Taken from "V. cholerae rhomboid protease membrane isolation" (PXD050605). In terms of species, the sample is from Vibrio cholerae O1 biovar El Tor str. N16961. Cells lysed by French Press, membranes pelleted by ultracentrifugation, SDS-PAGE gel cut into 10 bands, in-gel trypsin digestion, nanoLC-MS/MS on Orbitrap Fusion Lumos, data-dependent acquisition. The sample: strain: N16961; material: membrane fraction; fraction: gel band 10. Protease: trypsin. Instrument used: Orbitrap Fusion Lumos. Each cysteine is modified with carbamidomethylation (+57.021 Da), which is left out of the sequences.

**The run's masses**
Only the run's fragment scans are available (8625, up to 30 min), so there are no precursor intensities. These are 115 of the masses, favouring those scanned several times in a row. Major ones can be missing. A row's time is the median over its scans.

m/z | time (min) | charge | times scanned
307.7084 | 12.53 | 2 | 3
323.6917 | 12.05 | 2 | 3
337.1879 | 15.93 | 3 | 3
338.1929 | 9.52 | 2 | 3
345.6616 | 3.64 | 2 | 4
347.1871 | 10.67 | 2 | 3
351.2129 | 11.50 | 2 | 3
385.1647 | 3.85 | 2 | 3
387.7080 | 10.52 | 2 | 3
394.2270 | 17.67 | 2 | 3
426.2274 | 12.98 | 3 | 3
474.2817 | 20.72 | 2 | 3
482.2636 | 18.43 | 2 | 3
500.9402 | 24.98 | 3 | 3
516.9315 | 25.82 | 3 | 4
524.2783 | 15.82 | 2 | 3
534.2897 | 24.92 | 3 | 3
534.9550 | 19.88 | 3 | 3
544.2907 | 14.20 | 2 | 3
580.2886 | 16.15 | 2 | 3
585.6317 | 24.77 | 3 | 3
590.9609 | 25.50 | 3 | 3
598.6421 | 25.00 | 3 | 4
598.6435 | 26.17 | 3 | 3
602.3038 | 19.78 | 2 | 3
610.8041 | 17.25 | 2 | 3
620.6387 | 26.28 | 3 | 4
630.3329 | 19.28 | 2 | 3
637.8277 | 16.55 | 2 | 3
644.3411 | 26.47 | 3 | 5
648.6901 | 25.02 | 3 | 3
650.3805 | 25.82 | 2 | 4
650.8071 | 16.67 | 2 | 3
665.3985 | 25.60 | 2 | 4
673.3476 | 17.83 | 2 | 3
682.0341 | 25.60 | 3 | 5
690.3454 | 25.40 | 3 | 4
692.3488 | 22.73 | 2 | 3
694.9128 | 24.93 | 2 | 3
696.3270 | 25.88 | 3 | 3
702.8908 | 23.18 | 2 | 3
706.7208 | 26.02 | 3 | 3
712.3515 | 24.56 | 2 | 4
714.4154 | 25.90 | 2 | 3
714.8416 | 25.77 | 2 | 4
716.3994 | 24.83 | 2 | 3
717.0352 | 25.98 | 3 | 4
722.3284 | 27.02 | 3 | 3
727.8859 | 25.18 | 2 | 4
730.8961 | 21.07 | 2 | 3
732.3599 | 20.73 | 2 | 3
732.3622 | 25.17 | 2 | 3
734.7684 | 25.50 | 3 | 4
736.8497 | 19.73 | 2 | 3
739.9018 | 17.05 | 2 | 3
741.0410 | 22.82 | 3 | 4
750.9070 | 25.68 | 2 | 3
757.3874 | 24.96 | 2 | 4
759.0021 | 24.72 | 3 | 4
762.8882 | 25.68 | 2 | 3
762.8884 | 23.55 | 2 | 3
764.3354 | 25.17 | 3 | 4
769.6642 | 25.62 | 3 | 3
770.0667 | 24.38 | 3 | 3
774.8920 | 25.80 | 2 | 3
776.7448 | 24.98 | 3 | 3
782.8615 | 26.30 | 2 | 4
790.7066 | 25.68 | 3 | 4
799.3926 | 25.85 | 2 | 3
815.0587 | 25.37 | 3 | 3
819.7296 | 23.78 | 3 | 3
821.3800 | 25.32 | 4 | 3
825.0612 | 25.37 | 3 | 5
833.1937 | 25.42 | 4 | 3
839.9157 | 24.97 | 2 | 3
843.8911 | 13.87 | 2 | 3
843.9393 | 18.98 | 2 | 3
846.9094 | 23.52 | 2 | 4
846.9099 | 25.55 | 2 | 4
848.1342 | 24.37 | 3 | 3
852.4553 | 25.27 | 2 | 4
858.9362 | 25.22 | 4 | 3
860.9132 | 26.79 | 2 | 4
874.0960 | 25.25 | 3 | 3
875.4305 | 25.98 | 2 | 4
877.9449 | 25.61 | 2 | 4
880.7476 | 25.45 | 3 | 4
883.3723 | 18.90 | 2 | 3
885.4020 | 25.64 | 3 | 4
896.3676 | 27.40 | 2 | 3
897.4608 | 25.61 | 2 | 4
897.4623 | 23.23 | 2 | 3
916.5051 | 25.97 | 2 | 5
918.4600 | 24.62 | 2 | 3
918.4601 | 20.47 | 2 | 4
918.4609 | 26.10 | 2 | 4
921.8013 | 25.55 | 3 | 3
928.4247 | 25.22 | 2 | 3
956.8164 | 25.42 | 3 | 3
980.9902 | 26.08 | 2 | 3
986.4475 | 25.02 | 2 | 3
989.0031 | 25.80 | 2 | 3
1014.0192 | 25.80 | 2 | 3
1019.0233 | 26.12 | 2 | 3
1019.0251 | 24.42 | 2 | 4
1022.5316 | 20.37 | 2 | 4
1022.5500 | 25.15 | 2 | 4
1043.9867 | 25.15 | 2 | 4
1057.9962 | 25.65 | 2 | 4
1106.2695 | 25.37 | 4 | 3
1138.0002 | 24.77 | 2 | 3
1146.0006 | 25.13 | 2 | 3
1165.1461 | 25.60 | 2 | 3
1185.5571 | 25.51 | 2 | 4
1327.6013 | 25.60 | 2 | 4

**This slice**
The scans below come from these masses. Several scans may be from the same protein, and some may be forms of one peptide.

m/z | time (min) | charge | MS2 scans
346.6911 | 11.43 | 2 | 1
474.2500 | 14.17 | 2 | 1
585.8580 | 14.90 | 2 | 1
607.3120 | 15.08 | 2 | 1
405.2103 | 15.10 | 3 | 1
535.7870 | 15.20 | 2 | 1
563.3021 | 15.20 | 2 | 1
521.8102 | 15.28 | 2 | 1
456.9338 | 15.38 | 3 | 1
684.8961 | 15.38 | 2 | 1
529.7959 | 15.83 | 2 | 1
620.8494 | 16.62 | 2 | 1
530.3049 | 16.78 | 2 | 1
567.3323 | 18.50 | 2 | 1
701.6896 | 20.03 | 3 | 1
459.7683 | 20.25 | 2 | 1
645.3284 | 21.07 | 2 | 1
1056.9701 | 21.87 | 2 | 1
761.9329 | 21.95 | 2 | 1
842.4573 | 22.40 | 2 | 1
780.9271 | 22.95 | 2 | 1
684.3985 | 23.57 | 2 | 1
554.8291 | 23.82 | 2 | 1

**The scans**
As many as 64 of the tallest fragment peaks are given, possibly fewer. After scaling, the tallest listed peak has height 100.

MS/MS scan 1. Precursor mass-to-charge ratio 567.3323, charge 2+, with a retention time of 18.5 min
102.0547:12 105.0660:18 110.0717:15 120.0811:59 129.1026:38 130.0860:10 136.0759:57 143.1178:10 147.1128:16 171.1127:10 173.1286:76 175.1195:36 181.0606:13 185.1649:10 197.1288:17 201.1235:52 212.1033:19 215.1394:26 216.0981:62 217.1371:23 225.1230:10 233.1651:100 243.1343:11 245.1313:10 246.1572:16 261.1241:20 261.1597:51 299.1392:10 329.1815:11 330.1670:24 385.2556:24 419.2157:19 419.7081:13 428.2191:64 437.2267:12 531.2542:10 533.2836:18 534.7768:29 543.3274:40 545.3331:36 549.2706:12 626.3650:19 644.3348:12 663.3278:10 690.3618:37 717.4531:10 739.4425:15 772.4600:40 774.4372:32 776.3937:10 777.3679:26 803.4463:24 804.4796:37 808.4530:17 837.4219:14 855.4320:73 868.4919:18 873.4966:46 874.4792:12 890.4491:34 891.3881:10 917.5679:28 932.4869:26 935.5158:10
Matches:
1) LFVTQPTISK (fairly high)
From: Transcriptional regulator, LysR family (VC_2103, Q9KQ97)
Explained peaks:
- 120.0811: imm. F
- 129.1026: y1-H2O
- 130.0860: y1-NH3
- 147.1128: y1
- 233.1651: a2
- 261.1597: b2
- 329.1815: int. VTQ
- 545.3331: y5
- 774.4372: y7
- 873.4966: y8

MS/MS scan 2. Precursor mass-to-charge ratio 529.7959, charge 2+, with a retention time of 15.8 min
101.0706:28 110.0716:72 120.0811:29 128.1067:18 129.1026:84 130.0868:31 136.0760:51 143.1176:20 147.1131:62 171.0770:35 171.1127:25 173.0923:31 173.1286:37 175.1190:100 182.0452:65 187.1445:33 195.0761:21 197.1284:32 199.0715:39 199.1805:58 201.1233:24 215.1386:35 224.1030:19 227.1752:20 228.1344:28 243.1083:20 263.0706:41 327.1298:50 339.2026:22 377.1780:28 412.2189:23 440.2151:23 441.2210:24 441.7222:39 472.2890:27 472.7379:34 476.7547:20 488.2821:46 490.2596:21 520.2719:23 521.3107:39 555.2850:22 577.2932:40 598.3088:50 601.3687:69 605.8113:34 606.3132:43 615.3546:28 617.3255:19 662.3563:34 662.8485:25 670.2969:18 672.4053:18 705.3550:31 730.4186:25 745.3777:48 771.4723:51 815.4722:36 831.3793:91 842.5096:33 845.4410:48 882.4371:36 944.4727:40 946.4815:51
Matches:
1) ESAGLINQVK (high)
From: Alanine--tRNA ligase (alaS, Q56648)
Explained peaks:
- 101.0706: imm. Q
- 129.1026: y1-H2O
- 130.0868: y1-NH3
- 147.1131: y1
- 199.0715: b2-H2O
- 327.1298: b4-H2O
- 440.2151: b5-H2O
- 488.2821: y4
- 601.3687: y5
- 771.4723: y7
- 842.5096: y8

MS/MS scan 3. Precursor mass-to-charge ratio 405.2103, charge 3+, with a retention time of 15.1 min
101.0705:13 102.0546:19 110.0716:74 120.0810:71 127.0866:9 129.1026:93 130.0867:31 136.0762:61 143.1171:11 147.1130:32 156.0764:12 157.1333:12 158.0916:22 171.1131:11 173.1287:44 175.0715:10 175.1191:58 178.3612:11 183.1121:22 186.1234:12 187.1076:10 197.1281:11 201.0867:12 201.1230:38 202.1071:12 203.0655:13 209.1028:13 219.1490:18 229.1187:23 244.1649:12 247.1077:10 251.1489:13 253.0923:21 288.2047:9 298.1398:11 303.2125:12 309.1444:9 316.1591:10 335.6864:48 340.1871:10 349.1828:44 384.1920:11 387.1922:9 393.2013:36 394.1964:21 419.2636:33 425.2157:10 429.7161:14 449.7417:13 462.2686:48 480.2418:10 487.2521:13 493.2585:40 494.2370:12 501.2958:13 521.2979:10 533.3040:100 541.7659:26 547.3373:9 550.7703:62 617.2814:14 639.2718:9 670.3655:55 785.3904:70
Matches:
1) IDSIDHAISSR (high)
From: diguanylate cyclase (BC353_14480, A0A395TMR3)
Explained peaks:
- 110.0716: imm. H
- 158.0916: y1-NH3
- 175.0715: int. SS
- 175.1191: y1
- 201.1230: a2
- 203.0655: int. DS
- 209.1028: int. HA
- 229.1187: b2
- 253.0923: int. DH
- 298.1398: b3-H2O
- 335.6864: y6^2
- 349.1828: y3
- 384.1920: y7-H2O^2
- 393.2013: y7^2
- 449.7417: y8^2
- 462.2686: y4
- 493.2585: y9^2
- 533.3040: y5
- 541.7659: y10-H2O^2
- 550.7703: y10^2
- 670.3655: y6
- 785.3904: y7

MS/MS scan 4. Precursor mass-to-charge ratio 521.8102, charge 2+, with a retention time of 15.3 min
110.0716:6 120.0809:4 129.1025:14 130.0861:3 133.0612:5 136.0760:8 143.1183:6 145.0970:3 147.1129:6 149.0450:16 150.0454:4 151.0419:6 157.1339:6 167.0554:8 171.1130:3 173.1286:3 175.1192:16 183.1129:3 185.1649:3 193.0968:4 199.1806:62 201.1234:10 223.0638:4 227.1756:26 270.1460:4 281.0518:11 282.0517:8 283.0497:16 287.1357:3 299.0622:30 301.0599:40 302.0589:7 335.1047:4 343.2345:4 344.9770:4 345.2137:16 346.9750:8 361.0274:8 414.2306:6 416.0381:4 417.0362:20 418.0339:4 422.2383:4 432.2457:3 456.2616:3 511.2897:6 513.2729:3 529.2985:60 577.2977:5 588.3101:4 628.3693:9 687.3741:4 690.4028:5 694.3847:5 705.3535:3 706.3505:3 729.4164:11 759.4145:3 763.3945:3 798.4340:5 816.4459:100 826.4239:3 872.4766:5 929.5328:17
Matches:
1) ILSTVPSPTK (high)
From: Deoxycytidylate deaminase-related protein (VC_0175, Q9KVH1)
Explained peaks:
- 129.1025: y1-H2O
- 130.0861: y1-NH3
- 147.1129: y1
- 173.1286: int. LS-CO
- 183.1129: int. LS-H2O
- 199.1806: a2
- 201.1234: int. LS
- 227.1756: b2
- 345.2137: y3
- 414.2306: y4-H2O
- 432.2457: y4
- 456.2616: y9-H2O^2
- 511.2897: y5-H2O
- 529.2985: y5
- 628.3693: y6
- 729.4164: y7
- 798.4340: y8-H2O
- 816.4459: y8
- 929.5328: y9

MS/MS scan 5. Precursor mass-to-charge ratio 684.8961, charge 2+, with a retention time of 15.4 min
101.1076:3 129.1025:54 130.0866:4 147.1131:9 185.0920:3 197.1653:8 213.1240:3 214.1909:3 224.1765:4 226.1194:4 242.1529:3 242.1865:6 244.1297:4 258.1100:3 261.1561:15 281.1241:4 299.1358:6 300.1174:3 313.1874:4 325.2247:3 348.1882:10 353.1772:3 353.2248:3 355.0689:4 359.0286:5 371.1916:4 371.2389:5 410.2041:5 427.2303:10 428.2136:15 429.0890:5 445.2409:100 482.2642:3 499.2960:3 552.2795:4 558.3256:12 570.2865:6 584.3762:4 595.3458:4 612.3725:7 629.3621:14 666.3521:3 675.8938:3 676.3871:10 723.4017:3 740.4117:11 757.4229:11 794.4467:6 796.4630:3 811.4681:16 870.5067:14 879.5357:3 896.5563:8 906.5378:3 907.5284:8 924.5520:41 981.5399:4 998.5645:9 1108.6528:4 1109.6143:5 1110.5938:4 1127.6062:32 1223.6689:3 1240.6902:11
Matches:
1) KIEQLQALPSNK (high)
From: Acyl-CoA synthetase (VC_A0139, Q9KN27)
Explained peaks:
- 101.1076: a1
- 129.1025: y1-H2O
- 130.0866: y1-NH3
- 147.1131: y1
- 185.0920: int. PS
- 214.1909: a2
- 224.1765: b2-H2O
- 242.1865: b2
- 244.1297: y2-NH3
- 258.1100: int. EQ
- 261.1561: y2
- 281.1241: int. PSN-H2O
- 299.1358: int. PSN
- 313.1874: int. LQA
- 348.1882: y3
- 371.1916: int. IEQ
- 427.2303: y4-H2O
- 428.2136: y4-NH3
- 445.2409: y4
- 482.2642: b4-NH3
- 558.3256: y5
- 584.3762: a5
- 595.3458: b5-NH3
- 612.3725: b5
- 629.3621: y6
- 675.8938: precursor-H2O^2
- 676.3871: precursor-NH3^2
- 723.4017: b6-NH3
- 757.4229: y7
- 794.4467: b7-NH3
- 811.4681: b7
- 870.5067: y8
- 896.5563: a8
- 906.5378: b8-H2O
- 907.5284: b8-NH3
- 924.5520: b8
- 981.5399: y9-NH3
- 998.5645: y9
- 1127.6062: y10
- 1223.6689: y11-NH3
- 1240.6902: y11

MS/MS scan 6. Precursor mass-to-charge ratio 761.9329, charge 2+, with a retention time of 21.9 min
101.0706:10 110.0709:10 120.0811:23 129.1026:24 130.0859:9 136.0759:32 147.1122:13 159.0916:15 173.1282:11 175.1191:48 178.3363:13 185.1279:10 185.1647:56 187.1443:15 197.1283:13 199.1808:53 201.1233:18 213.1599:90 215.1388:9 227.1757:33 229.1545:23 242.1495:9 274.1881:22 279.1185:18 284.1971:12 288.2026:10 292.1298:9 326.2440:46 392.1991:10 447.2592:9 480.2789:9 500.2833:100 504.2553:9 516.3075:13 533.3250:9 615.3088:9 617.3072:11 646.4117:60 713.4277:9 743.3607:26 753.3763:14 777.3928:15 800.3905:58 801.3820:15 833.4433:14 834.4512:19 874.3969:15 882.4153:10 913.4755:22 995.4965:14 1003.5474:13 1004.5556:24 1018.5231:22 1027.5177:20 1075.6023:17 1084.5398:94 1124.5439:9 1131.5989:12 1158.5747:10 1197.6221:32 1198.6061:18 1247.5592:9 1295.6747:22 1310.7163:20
Matches:
1) VILIGNLGQDPEVR (high)
From: Single-stranded DNA-binding protein (ssb, Q9KUW2)
Explained peaks:
- 101.0706: imm. Q
- 175.1191: y1
- 185.1647: a2
- 199.1808: int. IL-CO
- 213.1599: b2
- 227.1757: int. IL
- 274.1881: y2
- 284.1971: int. LIG
- 326.2440: b3
- 500.2833: y4
- 615.3088: y5
- 800.3905: y7
- 913.4755: y8
- 1027.5177: y9
- 1084.5398: y10
- 1197.6221: y11
- 1310.7163: y12

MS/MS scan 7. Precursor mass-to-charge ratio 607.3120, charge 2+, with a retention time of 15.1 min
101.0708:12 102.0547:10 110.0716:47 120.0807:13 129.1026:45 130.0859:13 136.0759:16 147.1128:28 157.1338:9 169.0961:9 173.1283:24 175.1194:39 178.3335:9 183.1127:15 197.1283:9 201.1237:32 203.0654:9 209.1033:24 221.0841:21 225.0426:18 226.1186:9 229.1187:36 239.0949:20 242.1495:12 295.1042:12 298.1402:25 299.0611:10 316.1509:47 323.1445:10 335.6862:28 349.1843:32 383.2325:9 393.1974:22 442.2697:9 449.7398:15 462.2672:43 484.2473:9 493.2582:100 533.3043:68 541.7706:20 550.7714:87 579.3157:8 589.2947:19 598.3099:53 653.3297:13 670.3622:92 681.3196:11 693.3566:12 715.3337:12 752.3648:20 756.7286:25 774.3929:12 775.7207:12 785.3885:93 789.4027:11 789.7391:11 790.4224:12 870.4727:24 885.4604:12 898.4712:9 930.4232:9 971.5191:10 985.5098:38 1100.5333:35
The same neutral mass as scan 3, at another charge and at about the same time. The peaks in common include scan 3's y5, y6, y6^2, y7, y7^2, y8^2, y9^2 and y10^2.
Matches:
1) IDSIDHAISSR (high)
From: diguanylate cyclase (BC353_14480, A0A395TMR3)
Explained peaks:
- 110.0716: imm. H
- 175.1194: y1
- 201.1237: a2
- 203.0654: int. DS
- 209.1033: int. HA
- 229.1187: b2
- 298.1402: b3-H2O
- 316.1509: b3
- 335.6862: y6^2
- 349.1843: y3
- 393.1974: y7^2
- 449.7398: y8^2
- 462.2672: y4
- 484.2473: y9-H2O^2
- 493.2582: y9^2
- 533.3043: y5
- 541.7706: y10-H2O^2
- 550.7714: y10^2
- 598.3099: precursor-H2O^2
- 653.3297: y6-NH3
- 670.3622: y6
- 681.3196: b6
- 752.3648: b7
- 785.3885: y7
- 898.4712: y8
- 985.5098: y9
- 1100.5333: y10

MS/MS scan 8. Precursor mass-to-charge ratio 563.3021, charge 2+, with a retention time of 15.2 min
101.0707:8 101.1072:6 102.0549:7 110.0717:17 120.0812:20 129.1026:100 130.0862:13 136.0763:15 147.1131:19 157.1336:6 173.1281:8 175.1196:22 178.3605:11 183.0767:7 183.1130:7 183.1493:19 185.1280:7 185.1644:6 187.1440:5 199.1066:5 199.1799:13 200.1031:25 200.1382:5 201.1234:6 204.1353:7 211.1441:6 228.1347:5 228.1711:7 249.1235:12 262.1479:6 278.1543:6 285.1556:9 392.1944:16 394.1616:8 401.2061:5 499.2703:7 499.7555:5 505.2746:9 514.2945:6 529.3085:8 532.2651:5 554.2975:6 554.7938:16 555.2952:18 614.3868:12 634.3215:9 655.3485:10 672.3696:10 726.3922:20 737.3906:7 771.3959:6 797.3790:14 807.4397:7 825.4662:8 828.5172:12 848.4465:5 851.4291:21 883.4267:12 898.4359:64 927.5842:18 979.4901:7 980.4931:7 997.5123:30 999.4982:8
Matches:
1) KVTYEINMK (high)
From: 3-hydroxydecanoyl-[acyl-carrier-protein] dehydratase (fabA, Q9KS00)
Explained peaks:
- 101.1072: a1
- 102.0549: imm. E
- 129.1026: y1-H2O
- 130.0862: y1-NH3
- 136.0763: imm. Y
- 147.1131: y1
- 211.1441: b2-NH3
- 228.1711: b2
- 278.1543: y2
- 392.1944: y3
- 394.1616: int. TYE
- 505.2746: y4
- 554.2975: precursor-H2O^2
- 554.7938: precursor-NH3^2
- 555.2952: precursor-NH3^2 13C
- 634.3215: y5
- 797.3790: y6
- 848.4465: b7
- 898.4359: y7
- 979.4901: b8
- 980.4931: y8-NH3
- 997.5123: y8

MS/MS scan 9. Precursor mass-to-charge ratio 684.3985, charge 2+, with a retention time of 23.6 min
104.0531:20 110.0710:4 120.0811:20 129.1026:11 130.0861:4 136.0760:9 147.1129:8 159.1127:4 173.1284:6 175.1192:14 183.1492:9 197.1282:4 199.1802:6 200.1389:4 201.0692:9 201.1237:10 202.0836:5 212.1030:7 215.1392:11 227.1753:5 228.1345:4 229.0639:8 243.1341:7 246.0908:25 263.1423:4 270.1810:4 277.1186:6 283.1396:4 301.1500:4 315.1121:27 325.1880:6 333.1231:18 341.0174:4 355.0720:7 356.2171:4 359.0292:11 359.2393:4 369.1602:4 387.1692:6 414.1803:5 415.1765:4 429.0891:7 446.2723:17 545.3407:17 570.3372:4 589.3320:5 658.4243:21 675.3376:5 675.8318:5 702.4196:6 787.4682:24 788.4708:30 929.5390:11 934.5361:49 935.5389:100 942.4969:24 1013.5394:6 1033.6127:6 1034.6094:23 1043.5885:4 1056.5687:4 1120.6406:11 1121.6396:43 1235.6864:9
Matches:
1) DLPINLLVVESR (fairly high)
From: cyclic-guanylate-specific phosphodiesterase (VC_1652, H9L4Q6)
Explained peaks:
- 175.1192: y1
- 201.1237: a2
- 570.3372: y10^2
- 589.3320: y5
- 702.4196: y6
- 929.5390: y8

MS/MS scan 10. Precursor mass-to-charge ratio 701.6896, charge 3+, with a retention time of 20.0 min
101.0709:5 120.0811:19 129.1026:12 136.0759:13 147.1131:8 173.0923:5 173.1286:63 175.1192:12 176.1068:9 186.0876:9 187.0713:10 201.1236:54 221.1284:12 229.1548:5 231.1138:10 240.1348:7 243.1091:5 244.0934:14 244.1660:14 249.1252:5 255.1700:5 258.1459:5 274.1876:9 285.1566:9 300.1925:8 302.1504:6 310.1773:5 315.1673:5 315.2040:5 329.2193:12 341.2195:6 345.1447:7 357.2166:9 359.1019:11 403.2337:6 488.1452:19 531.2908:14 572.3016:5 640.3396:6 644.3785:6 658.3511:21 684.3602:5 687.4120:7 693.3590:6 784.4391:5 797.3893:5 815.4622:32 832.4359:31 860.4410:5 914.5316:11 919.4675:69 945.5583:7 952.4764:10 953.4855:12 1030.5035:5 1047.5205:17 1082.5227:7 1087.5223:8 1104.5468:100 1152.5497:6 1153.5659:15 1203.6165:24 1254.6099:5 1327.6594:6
Matches:
1) SINAGVYASQEQAYAAGFKK (fairly high)
From: Acyl-CoA synthetase (VC_A0139, Q9KN27)
Explained peaks:
- 101.0709: imm. Q
- 120.0811: imm. F
- 129.1026: y1-H2O
- 136.0759: imm. Y
- 147.1131: y1
- 173.1286: a2
- 201.1236: b2
- 315.1673: b3
- 784.4391: y7
- 1327.6594: y12
Probable co-eluting peptide: SLVGQSMGIQEVR/2 at m/z 702.37, with y1 175.1192, y2 274.1876, b3 300.1925, b4 357.2166, y3 403.2337, y4 531.2908, b6 572.3016, y5 644.3785, y7 832.4359, y8 919.4675, y9 1047.5205, y10 1104.5468, y11 1203.6165

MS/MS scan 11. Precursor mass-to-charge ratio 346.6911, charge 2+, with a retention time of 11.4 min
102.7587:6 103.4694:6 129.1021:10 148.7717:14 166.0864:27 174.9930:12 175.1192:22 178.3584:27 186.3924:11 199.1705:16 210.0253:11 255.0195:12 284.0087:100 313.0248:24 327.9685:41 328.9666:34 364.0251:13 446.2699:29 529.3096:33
Matches:
1) VM(ox)GKGGK (low)
From: Tyrosine recombinase XerD (xerD, Q9KPE9), if the peptide is right
Explained peaks:
- 129.1021: y1-H2O
- 446.2699: y5
- 529.3096: y6-CH4SO

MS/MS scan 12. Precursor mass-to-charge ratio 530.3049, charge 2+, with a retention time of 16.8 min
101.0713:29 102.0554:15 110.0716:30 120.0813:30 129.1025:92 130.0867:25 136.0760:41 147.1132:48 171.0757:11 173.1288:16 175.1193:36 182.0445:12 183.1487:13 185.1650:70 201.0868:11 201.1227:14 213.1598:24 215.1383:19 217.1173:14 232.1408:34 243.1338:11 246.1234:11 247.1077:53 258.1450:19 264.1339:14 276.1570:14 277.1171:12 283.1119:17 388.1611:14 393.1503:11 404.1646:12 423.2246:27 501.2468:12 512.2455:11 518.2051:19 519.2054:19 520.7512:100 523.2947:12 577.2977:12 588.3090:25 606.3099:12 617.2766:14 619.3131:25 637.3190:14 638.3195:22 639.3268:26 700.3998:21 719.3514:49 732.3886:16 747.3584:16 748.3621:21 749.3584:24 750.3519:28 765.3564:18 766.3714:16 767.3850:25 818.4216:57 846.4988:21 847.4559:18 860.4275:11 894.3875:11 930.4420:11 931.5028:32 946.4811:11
Matches:
1) KLVMGLADGR (high)
From: 3-hydroxydecanoyl-[acyl-carrier-protein] dehydratase (fabA, Q9KS00)
Explained peaks:
- 175.1193: y1
- 232.1408: y2
- 588.3090: y6
- 719.3514: y7
- 818.4216: y8
- 931.5028: y9

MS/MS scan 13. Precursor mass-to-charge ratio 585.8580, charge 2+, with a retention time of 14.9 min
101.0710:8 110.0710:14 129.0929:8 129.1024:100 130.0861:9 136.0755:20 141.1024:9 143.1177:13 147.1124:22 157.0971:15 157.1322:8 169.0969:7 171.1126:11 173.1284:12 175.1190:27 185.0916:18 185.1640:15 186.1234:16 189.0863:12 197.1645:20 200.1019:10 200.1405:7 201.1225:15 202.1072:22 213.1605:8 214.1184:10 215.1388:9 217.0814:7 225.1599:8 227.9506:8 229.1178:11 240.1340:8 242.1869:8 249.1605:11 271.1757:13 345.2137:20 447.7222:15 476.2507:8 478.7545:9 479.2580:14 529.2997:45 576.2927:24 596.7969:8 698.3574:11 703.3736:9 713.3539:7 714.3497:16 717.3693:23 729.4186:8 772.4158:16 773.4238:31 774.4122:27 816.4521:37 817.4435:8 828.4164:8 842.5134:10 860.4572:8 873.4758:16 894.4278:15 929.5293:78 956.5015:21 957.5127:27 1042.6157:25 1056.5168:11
Against scan 4, this peptide measures about 128.10 Da heavier. Recurring here: that scan's y1, y3, y5, y7, y8 and y9.
Matches:
1) KILSTVPSPTK (high)
From: Deoxycytidylate deaminase-related protein (VC_0175, Q9KVH1)
Explained peaks:
- 129.1024: y1-H2O
- 130.0861: y1-NH3
- 147.1124: y1
- 225.1599: b2-NH3
- 242.1869: b2
- 345.2137: y3
- 529.2997: y5
- 729.4186: y7
- 816.4521: y8
- 929.5293: y9
- 1042.6157: y10

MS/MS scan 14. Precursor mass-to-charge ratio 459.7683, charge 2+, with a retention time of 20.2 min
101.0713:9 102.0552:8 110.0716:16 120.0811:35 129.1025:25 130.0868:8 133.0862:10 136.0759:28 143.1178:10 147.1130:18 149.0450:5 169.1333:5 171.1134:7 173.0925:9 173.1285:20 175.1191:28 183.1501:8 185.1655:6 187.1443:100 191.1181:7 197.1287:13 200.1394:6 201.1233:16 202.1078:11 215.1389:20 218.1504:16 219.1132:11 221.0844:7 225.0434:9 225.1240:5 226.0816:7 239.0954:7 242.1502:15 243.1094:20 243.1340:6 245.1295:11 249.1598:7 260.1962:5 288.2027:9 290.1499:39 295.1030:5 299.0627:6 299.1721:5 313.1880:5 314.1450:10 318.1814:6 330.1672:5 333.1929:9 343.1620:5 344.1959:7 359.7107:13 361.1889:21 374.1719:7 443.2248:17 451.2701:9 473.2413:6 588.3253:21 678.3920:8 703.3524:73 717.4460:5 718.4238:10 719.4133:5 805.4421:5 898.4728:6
Matches:
1) ISPFEVVK (fairly high)
From: Probable anaerobic C4-dicarboxylate transporter DcuC (dcuC, Q9KLS6)
Explained peaks:
- 102.0552: imm. E
- 120.0811: imm. F
- 129.1025: y1-H2O
- 130.0868: y1-NH3
- 147.1130: y1
- 173.1285: a2
- 201.1233: b2
- 359.7107: y6^2
- 805.4421: y7

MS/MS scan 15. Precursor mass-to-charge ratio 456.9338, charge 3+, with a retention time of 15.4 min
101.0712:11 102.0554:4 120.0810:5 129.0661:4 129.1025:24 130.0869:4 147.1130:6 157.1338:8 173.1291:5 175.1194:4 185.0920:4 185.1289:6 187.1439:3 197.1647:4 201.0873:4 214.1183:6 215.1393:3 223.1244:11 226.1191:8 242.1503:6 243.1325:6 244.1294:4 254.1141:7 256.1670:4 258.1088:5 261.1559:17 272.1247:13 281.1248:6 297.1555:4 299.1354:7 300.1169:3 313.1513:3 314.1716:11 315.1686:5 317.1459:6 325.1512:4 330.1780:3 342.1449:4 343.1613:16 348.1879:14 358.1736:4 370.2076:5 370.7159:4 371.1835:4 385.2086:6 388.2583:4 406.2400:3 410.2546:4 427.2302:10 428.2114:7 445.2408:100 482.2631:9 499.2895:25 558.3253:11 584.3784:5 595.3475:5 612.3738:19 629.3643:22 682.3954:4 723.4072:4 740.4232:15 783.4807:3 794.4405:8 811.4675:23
The same neutral mass as scan 5, in a different charge state and at about the same time. The peaks in common include scan 5's b5, b7, y1, y2, y3, y4, y5 and y6.
Matches:
1) KIEQLQALPSNK (high)
From: Acyl-CoA synthetase (VC_A0139, Q9KN27)
Explained peaks:
- 101.0712: imm. Q
- 102.0554: imm. E
- 129.1025: y1-H2O
- 130.0869: y1-NH3
- 147.1130: y1
- 157.1338: int. AL-CO
- 185.0920: int. PS
- 185.1289: int. AL
- 214.1183: y4-H2O^2
- 215.1393: int. IE-CO
- 223.1244: y4^2
- 242.1503: int. QL
- 243.1325: int. IE
- 244.1294: y2-NH3
- 258.1088: int. EQ
- 261.1559: y2
- 281.1248: int. PSN-H2O
- 299.1354: int. PSN
- 330.1780: y3-H2O
- 348.1879: y3
- 370.2076: y7-H2O^2
- 370.7159: b6^2
- 406.2400: b7^2
- 427.2302: y4-H2O
- 428.2114: y4-NH3
- 445.2408: y4
- 482.2631: b4-NH3
- 499.2895: b4
- 558.3253: y5
- 584.3784: a5
- 595.3475: b5-NH3
- 612.3738: b5
- 629.3643: y6
- 723.4072: b6-NH3
- 794.4405: b7-NH3
- 811.4675: b7

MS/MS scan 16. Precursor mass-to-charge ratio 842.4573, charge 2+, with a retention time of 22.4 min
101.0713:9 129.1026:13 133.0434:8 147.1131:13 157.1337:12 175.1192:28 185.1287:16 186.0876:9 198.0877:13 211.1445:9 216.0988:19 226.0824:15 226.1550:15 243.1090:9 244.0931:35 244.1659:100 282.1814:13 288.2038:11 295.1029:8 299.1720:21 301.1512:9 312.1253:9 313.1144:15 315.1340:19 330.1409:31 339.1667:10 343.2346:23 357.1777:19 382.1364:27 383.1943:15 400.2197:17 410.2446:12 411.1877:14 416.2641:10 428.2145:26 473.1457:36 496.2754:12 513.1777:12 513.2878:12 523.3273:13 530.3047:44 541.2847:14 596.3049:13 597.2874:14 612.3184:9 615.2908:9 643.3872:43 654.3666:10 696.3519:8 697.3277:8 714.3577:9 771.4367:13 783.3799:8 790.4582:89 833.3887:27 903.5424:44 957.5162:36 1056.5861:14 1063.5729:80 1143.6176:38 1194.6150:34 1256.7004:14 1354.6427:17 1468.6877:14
Matches:
1) LANELSVWQNSVVPK (high)
From: Acyl-CoA synthetase (VC_A0139, Q9KN27)
Explained peaks:
- 101.0713: imm. Q
- 129.1026: y1-H2O
- 147.1131: y1
- 157.1337: a2
- 185.1287: b2
- 226.1550: y2-H2O
- 244.1659: y2
- 299.1720: b3
- 301.1512: int. NSV
- 330.1409: int. QNS
- 339.1667: int. NEL-H2O
- 343.2346: y3
- 357.1777: int. NEL
- 400.2197: a4
- 411.1877: b4-NH3
- 428.2145: b4
- 771.4367: y7
- 957.5162: y8
- 1056.5861: y9
- 1143.6176: y10
- 1256.7004: y11

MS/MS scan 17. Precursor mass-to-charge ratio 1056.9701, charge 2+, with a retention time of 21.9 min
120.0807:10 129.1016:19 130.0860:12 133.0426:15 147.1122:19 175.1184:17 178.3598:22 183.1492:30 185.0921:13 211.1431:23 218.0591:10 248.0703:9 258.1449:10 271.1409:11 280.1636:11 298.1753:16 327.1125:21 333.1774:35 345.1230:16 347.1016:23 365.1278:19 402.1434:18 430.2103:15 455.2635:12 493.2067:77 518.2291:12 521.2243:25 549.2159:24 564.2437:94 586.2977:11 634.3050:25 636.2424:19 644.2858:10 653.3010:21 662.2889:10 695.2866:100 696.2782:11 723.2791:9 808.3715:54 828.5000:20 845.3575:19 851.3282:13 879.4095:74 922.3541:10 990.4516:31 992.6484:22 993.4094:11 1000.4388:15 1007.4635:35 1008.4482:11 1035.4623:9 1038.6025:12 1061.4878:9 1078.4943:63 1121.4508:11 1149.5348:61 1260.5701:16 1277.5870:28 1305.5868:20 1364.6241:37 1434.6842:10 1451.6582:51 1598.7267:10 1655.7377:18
Matches:
1) LPSCGFSSQAAQALMACGEK (fairly high)
From: Glutaredoxin (VC_2044, Q9KQF4)
Explained peaks:
- 120.0807: imm. F
- 129.1016: y1-H2O
- 130.0860: y1-NH3
- 133.0426: imm. C(cam)
- 147.1122: y1
- 183.1492: a2
- 185.0921: int. PS
- 211.1431: b2
- 218.0591: int. CG
- 248.0703: int. SC
- 258.1449: y2-H2O
- 271.1409: int. QAA
- 280.1636: b3-H2O
- 298.1753: b3
- 327.1125: int. PSC-H2O
- 333.1774: y3
- 345.1230: int. PSC
- 347.1016: int. CGE
- 365.1278: int. CGF
- 402.1434: int. PSCG
- 493.2067: y4
- 564.2437: y5
- 634.3050: a6
- 636.2424: int. PSCGFS
- 644.2858: b6-H2O
- 662.2889: b6
- 695.2866: y6
- 808.3715: y7
- 879.4095: y8
- 990.4516: y9-NH3
- 1000.4388: y19^2
- 1007.4635: y9
- 1035.4623: b10
- 1061.4878: y10-NH3
- 1078.4943: y10
- 1149.5348: y11
- 1260.5701: y12-NH3
- 1277.5870: y12
- 1305.5868: b13
- 1364.6241: y13
- 1451.6582: y14
- 1598.7267: y15
- 1655.7377: y16

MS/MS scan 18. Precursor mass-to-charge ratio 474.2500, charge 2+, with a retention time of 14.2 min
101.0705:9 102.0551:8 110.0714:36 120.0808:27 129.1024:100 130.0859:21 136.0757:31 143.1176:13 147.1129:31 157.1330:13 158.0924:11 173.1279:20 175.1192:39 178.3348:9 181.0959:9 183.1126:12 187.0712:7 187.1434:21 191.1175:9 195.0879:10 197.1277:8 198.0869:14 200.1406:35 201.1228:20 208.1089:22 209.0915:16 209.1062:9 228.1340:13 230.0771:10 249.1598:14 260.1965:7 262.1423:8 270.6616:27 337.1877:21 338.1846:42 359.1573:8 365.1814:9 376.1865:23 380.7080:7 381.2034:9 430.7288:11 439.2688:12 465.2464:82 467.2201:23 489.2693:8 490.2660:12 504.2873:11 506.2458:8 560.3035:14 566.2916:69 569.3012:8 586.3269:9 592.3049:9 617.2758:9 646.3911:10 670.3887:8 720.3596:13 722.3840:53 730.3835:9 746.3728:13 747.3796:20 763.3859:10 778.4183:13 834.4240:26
Matches:
1) QPGVVEYR (high)
From: Acyl-CoA synthetase (VC_A0139, Q9KN27)
Explained peaks:
- 101.0705: a1
- 102.0551: imm. E
- 136.0757: imm. Y
- 158.0924: y1-NH3
- 175.1192: y1
- 208.1089: b2-H2O
- 209.0915: b2-NH3
- 338.1846: y2
- 365.1814: b4-NH3
- 465.2464: precursor-H2O^2
- 467.2201: y3
- 566.2916: y4
- 592.3049: b6-H2O
- 722.3840: y6

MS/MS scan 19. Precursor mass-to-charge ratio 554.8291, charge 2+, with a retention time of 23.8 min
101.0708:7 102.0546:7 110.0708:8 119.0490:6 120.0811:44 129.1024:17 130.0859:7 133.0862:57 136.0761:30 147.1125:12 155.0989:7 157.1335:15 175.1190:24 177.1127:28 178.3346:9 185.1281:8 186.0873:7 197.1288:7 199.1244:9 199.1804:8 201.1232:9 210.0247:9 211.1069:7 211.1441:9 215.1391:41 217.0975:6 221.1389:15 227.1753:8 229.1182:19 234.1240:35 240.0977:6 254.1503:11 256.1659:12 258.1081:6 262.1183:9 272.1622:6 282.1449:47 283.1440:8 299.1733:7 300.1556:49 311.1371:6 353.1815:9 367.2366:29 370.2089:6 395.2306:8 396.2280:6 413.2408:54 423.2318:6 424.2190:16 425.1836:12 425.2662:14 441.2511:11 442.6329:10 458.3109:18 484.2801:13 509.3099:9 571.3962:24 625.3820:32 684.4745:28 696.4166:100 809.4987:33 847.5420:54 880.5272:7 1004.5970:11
Matches:
1) NFYLIGLIR (high)
From: Deoxycytidylate deaminase-related protein (VC_0175, Q9KVH1)
Explained peaks:
- 120.0811: imm. F
- 136.0761: imm. Y
- 175.1190: y1
- 234.1240: a2
- 262.1183: b2
- 425.1836: b3
- 458.3109: y4
- 571.3962: y5
- 684.4745: y6
- 847.5420: y7

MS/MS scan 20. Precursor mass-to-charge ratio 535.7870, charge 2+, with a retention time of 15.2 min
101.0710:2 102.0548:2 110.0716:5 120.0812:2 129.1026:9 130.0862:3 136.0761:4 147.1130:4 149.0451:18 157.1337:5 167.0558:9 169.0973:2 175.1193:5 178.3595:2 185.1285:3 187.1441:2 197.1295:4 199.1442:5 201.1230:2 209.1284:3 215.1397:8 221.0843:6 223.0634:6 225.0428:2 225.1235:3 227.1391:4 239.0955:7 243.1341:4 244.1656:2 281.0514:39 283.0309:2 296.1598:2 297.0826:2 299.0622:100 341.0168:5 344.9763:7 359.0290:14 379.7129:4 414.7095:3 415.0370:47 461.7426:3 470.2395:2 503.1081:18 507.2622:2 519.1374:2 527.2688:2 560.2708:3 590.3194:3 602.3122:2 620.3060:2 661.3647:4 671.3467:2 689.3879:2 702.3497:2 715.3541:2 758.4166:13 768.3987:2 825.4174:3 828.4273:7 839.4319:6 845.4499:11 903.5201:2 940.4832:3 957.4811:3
Matches:
1) IELAHCLSK (fairly high)
From: diguanylate cyclase (BC353_14480, A0A395TMR3)
Explained peaks:
- 102.0548: imm. E
- 110.0716: imm. H
- 129.1026: y1-H2O
- 130.0862: y1-NH3
- 147.1130: y1
- 215.1397: a2
- 225.1235: b2-H2O
- 243.1341: b2
- 470.2395: y8-H2O^2
- 507.2622: y4
- 527.2688: precursor-NH3^2
- 715.3541: y6
- 957.4811: y8

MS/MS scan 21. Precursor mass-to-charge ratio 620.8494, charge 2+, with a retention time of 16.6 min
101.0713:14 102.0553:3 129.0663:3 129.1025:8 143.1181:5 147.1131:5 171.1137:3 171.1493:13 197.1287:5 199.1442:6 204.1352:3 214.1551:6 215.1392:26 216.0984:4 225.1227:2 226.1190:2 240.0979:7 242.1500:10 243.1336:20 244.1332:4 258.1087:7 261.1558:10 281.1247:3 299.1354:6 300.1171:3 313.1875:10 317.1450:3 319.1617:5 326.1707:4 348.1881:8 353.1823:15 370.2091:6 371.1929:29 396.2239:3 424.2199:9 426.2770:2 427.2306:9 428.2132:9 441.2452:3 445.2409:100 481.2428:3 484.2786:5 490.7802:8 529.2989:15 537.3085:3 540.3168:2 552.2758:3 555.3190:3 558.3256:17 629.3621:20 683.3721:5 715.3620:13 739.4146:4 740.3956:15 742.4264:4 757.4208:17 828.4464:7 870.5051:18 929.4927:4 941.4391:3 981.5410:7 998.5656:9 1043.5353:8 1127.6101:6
Against scan 5, the neutral mass is about 128.09 Da lighter. The peaks in common include that scan's y3, y4, y5, y6, y7, y8, y9 and y10. Shifted by that mass: that scan's b5 to 484.2786 (b4 here), b7 to 683.3721 (b6 here).
Matches:
1) IEQLQALPSNK (high)
From: Acyl-CoA synthetase (VC_A0139, Q9KN27)
Explained peaks:
- 101.0713: imm. Q
- 102.0553: imm. E
- 129.1025: y1-H2O
- 147.1131: y1
- 214.1551: int. QL-CO
- 215.1392: a2
- 225.1227: b2-H2O
- 240.0979: int. EQ-H2O
- 242.1500: int. QL
- 243.1336: b2
- 258.1087: int. EQ
- 261.1558: y2
- 281.1247: int. PSN-H2O
- 299.1354: int. PSN
- 313.1875: int. LQA
- 348.1881: y3
- 353.1823: b3-H2O
- 370.2091: y7-H2O^2
- 371.1929: b3
- 427.2306: y4-H2O
- 428.2132: y4-NH3
- 441.2452: int. QLQA
- 445.2409: y4
- 484.2786: b4
- 490.7802: y9-H2O^2
- 540.3168: y5-H2O
- 558.3256: y5
- 629.3621: y6
- 683.3721: b6
- 739.4146: y7-H2O
- 740.3956: y7-NH3
- 757.4208: y7
- 870.5051: y8
- 981.5410: y9-NH3
- 998.5656: y9
- 1127.6101: y10

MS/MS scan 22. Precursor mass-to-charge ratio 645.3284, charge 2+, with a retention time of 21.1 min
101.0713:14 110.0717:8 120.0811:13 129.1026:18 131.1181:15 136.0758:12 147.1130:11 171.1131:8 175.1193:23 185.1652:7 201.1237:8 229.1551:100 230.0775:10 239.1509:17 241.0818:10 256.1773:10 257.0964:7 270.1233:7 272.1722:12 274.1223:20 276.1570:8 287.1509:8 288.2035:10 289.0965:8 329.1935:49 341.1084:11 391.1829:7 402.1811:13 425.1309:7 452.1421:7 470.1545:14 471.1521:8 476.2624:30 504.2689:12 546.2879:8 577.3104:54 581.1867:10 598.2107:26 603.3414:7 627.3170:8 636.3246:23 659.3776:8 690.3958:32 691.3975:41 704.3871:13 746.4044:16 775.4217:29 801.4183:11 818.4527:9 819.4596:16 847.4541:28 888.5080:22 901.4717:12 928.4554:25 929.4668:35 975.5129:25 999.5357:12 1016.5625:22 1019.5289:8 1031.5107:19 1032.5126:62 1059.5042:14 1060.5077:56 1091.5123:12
Matches:
1) QWQTSIEELR (fairly high)
From: diguanylate cyclase (BC353_14480, A0A395TMR3)
Explained peaks:
- 101.0713: a1
- 175.1193: y1
- 287.1509: a2
- 288.2035: y2
- 546.2879: y4
- 636.3246: precursor-H2O^2
- 659.3776: y5
- 746.4044: y6
- 847.4541: y7
- 975.5129: y8

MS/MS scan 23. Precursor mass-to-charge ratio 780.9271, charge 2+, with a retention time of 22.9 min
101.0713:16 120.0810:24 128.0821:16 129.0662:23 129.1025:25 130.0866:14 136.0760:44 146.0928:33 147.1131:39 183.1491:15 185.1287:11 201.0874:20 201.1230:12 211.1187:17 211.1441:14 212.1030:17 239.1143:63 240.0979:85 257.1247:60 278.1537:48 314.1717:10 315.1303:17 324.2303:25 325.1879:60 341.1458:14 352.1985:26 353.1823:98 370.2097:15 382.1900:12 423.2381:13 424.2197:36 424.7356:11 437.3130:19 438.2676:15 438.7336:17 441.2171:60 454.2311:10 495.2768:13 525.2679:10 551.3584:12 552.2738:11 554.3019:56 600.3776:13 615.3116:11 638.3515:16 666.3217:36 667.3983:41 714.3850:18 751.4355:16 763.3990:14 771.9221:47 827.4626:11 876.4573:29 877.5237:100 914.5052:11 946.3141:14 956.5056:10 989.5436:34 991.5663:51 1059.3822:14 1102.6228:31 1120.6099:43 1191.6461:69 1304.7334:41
Matches:
1) QQIAENPILLYMK (high)
From: Glutaredoxin (VC_2044, Q9KQF4)
Explained peaks:
- 101.0713: a1
- 129.1025: y1-H2O
- 130.0866: y1-NH3
- 136.0760: imm. Y
- 147.1131: y1
- 183.1491: int. PI-CO
- 185.1287: int. IA
- 201.0874: int. AE
- 211.1441: int. PI
- 212.1030: int. NP
- 239.1143: b2-H2O
- 240.0979: b2-NH3
- 257.1247: b2
- 278.1537: y2
- 314.1717: int. IAE
- 315.1303: int. AEN
- 324.2303: int. PIL
- 325.1879: int. NPI
- 341.1458: int. ENP
- 352.1985: b3-H2O
- 353.1823: b3-NH3
- 370.2097: b3
- 423.2381: b4-H2O
- 424.2197: b4-NH3
- 437.3130: int. PILL
- 441.2171: y3
- 454.2311: int. ENPI
- 552.2738: b5-H2O
- 554.3019: y4
- 600.3776: int. PILLY
- 666.3217: b6-H2O
- 771.9221: precursor-H2O^2
- 876.4573: b8-H2O
- 877.5237: y7
- 989.5436: b9-H2O
- 991.5663: y8
- 1102.6228: b10-H2O
- 1120.6099: y9
- 1191.6461: y10
- 1304.7334: y11

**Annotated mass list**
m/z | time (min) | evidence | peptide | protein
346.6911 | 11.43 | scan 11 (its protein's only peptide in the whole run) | VM(ox)GKGGK (uncertain) | xerD, if the peptide is right (rests on one peptide)
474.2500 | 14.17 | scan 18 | QPGVVEYR | Acyl-CoA synthetase (Q9KN27)
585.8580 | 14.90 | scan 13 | KILSTVPSPTK | Deoxycytidylate deaminase-related protein (Q9KVH1)
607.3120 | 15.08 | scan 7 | IDSIDHAISSR | diguanylate cyclase (A0A395TMR3)
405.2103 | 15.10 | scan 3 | IDSIDHAISSR | diguanylate cyclase (A0A395TMR3)
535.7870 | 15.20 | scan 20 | IELAHCLSK | diguanylate cyclase (A0A395TMR3)
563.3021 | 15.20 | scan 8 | KVTYEINMK | fabA
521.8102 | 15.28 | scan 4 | ILSTVPSPTK | Deoxycytidylate deaminase-related protein (Q9KVH1)
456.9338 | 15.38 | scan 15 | KIEQLQALPSNK | Acyl-CoA synthetase (Q9KN27)
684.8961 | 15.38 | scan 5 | KIEQLQALPSNK | Acyl-CoA synthetase (Q9KN27)
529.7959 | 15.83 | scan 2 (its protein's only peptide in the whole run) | ESAGLINQVK | alaS (rests on one peptide)
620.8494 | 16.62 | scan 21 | IEQLQALPSNK | Acyl-CoA synthetase (Q9KN27)
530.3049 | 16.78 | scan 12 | KLVMGLADGR | fabA
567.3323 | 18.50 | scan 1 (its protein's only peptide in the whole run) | LFVTQPTISK | Transcriptional regulator, LysR family (Q9KQ97) (rests on one peptide)
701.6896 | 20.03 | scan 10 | SINAGVYASQEQAYAAGFKK | Acyl-CoA synthetase (Q9KN27)
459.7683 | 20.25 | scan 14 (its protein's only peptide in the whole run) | ISPFEVVK | dcuC (rests on one peptide)
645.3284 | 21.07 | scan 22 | QWQTSIEELR | diguanylate cyclase (A0A395TMR3)
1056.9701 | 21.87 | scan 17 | LPSCGFSSQAAQALMACGEK | Glutaredoxin (Q9KQF4)
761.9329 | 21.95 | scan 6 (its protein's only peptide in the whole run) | VILIGNLGQDPEVR | ssb (rests on one peptide)
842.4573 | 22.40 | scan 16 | LANELSVWQNSVVPK | Acyl-CoA synthetase (Q9KN27)
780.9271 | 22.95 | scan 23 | QQIAENPILLYMK | Glutaredoxin (Q9KQF4)
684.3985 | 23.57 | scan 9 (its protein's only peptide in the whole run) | DLPINLLVVESR | cyclic-guanylate-specific phosphodiesterase (H9L4Q6) (rests on one peptide)
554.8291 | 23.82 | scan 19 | NFYLIGLIR | Deoxycytidylate deaminase-related protein (Q9KVH1)

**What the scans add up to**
- Scans 3, 7, 20 and 22: 3 peptides of diguanylate cyclase (BC353_14480, A0A395TMR3). These scans cover residues 57-66, 148-158 and 246-254 of its 526 residues.
- Scans 4, 13 and 19: 3 peptides of Deoxycytidylate deaminase-related protein (VC_0175, Q9KVH1). These scans cover residues 11-21 and 180-188 of its 532 residues.
- Scans 5, 10, 15, 16, 18 and 21: 5 peptides of Acyl-CoA synthetase (VC_A0139, Q9KN27). These scans cover residues 29-74 and 91-98 of its 115 residues.
- Scans 8 and 12: 2 peptides of 3-hydroxydecanoyl-[acyl-carrier-protein] dehydratase (fabA, Q9KS00). These scans cover residues 124-132 and 138-147 of its 172 residues.
- Scans 17 and 23: 2 peptides of Glutaredoxin (VC_2044, Q9KQF4). These scans cover residues 9-21 and 26-45 of its 110 residues.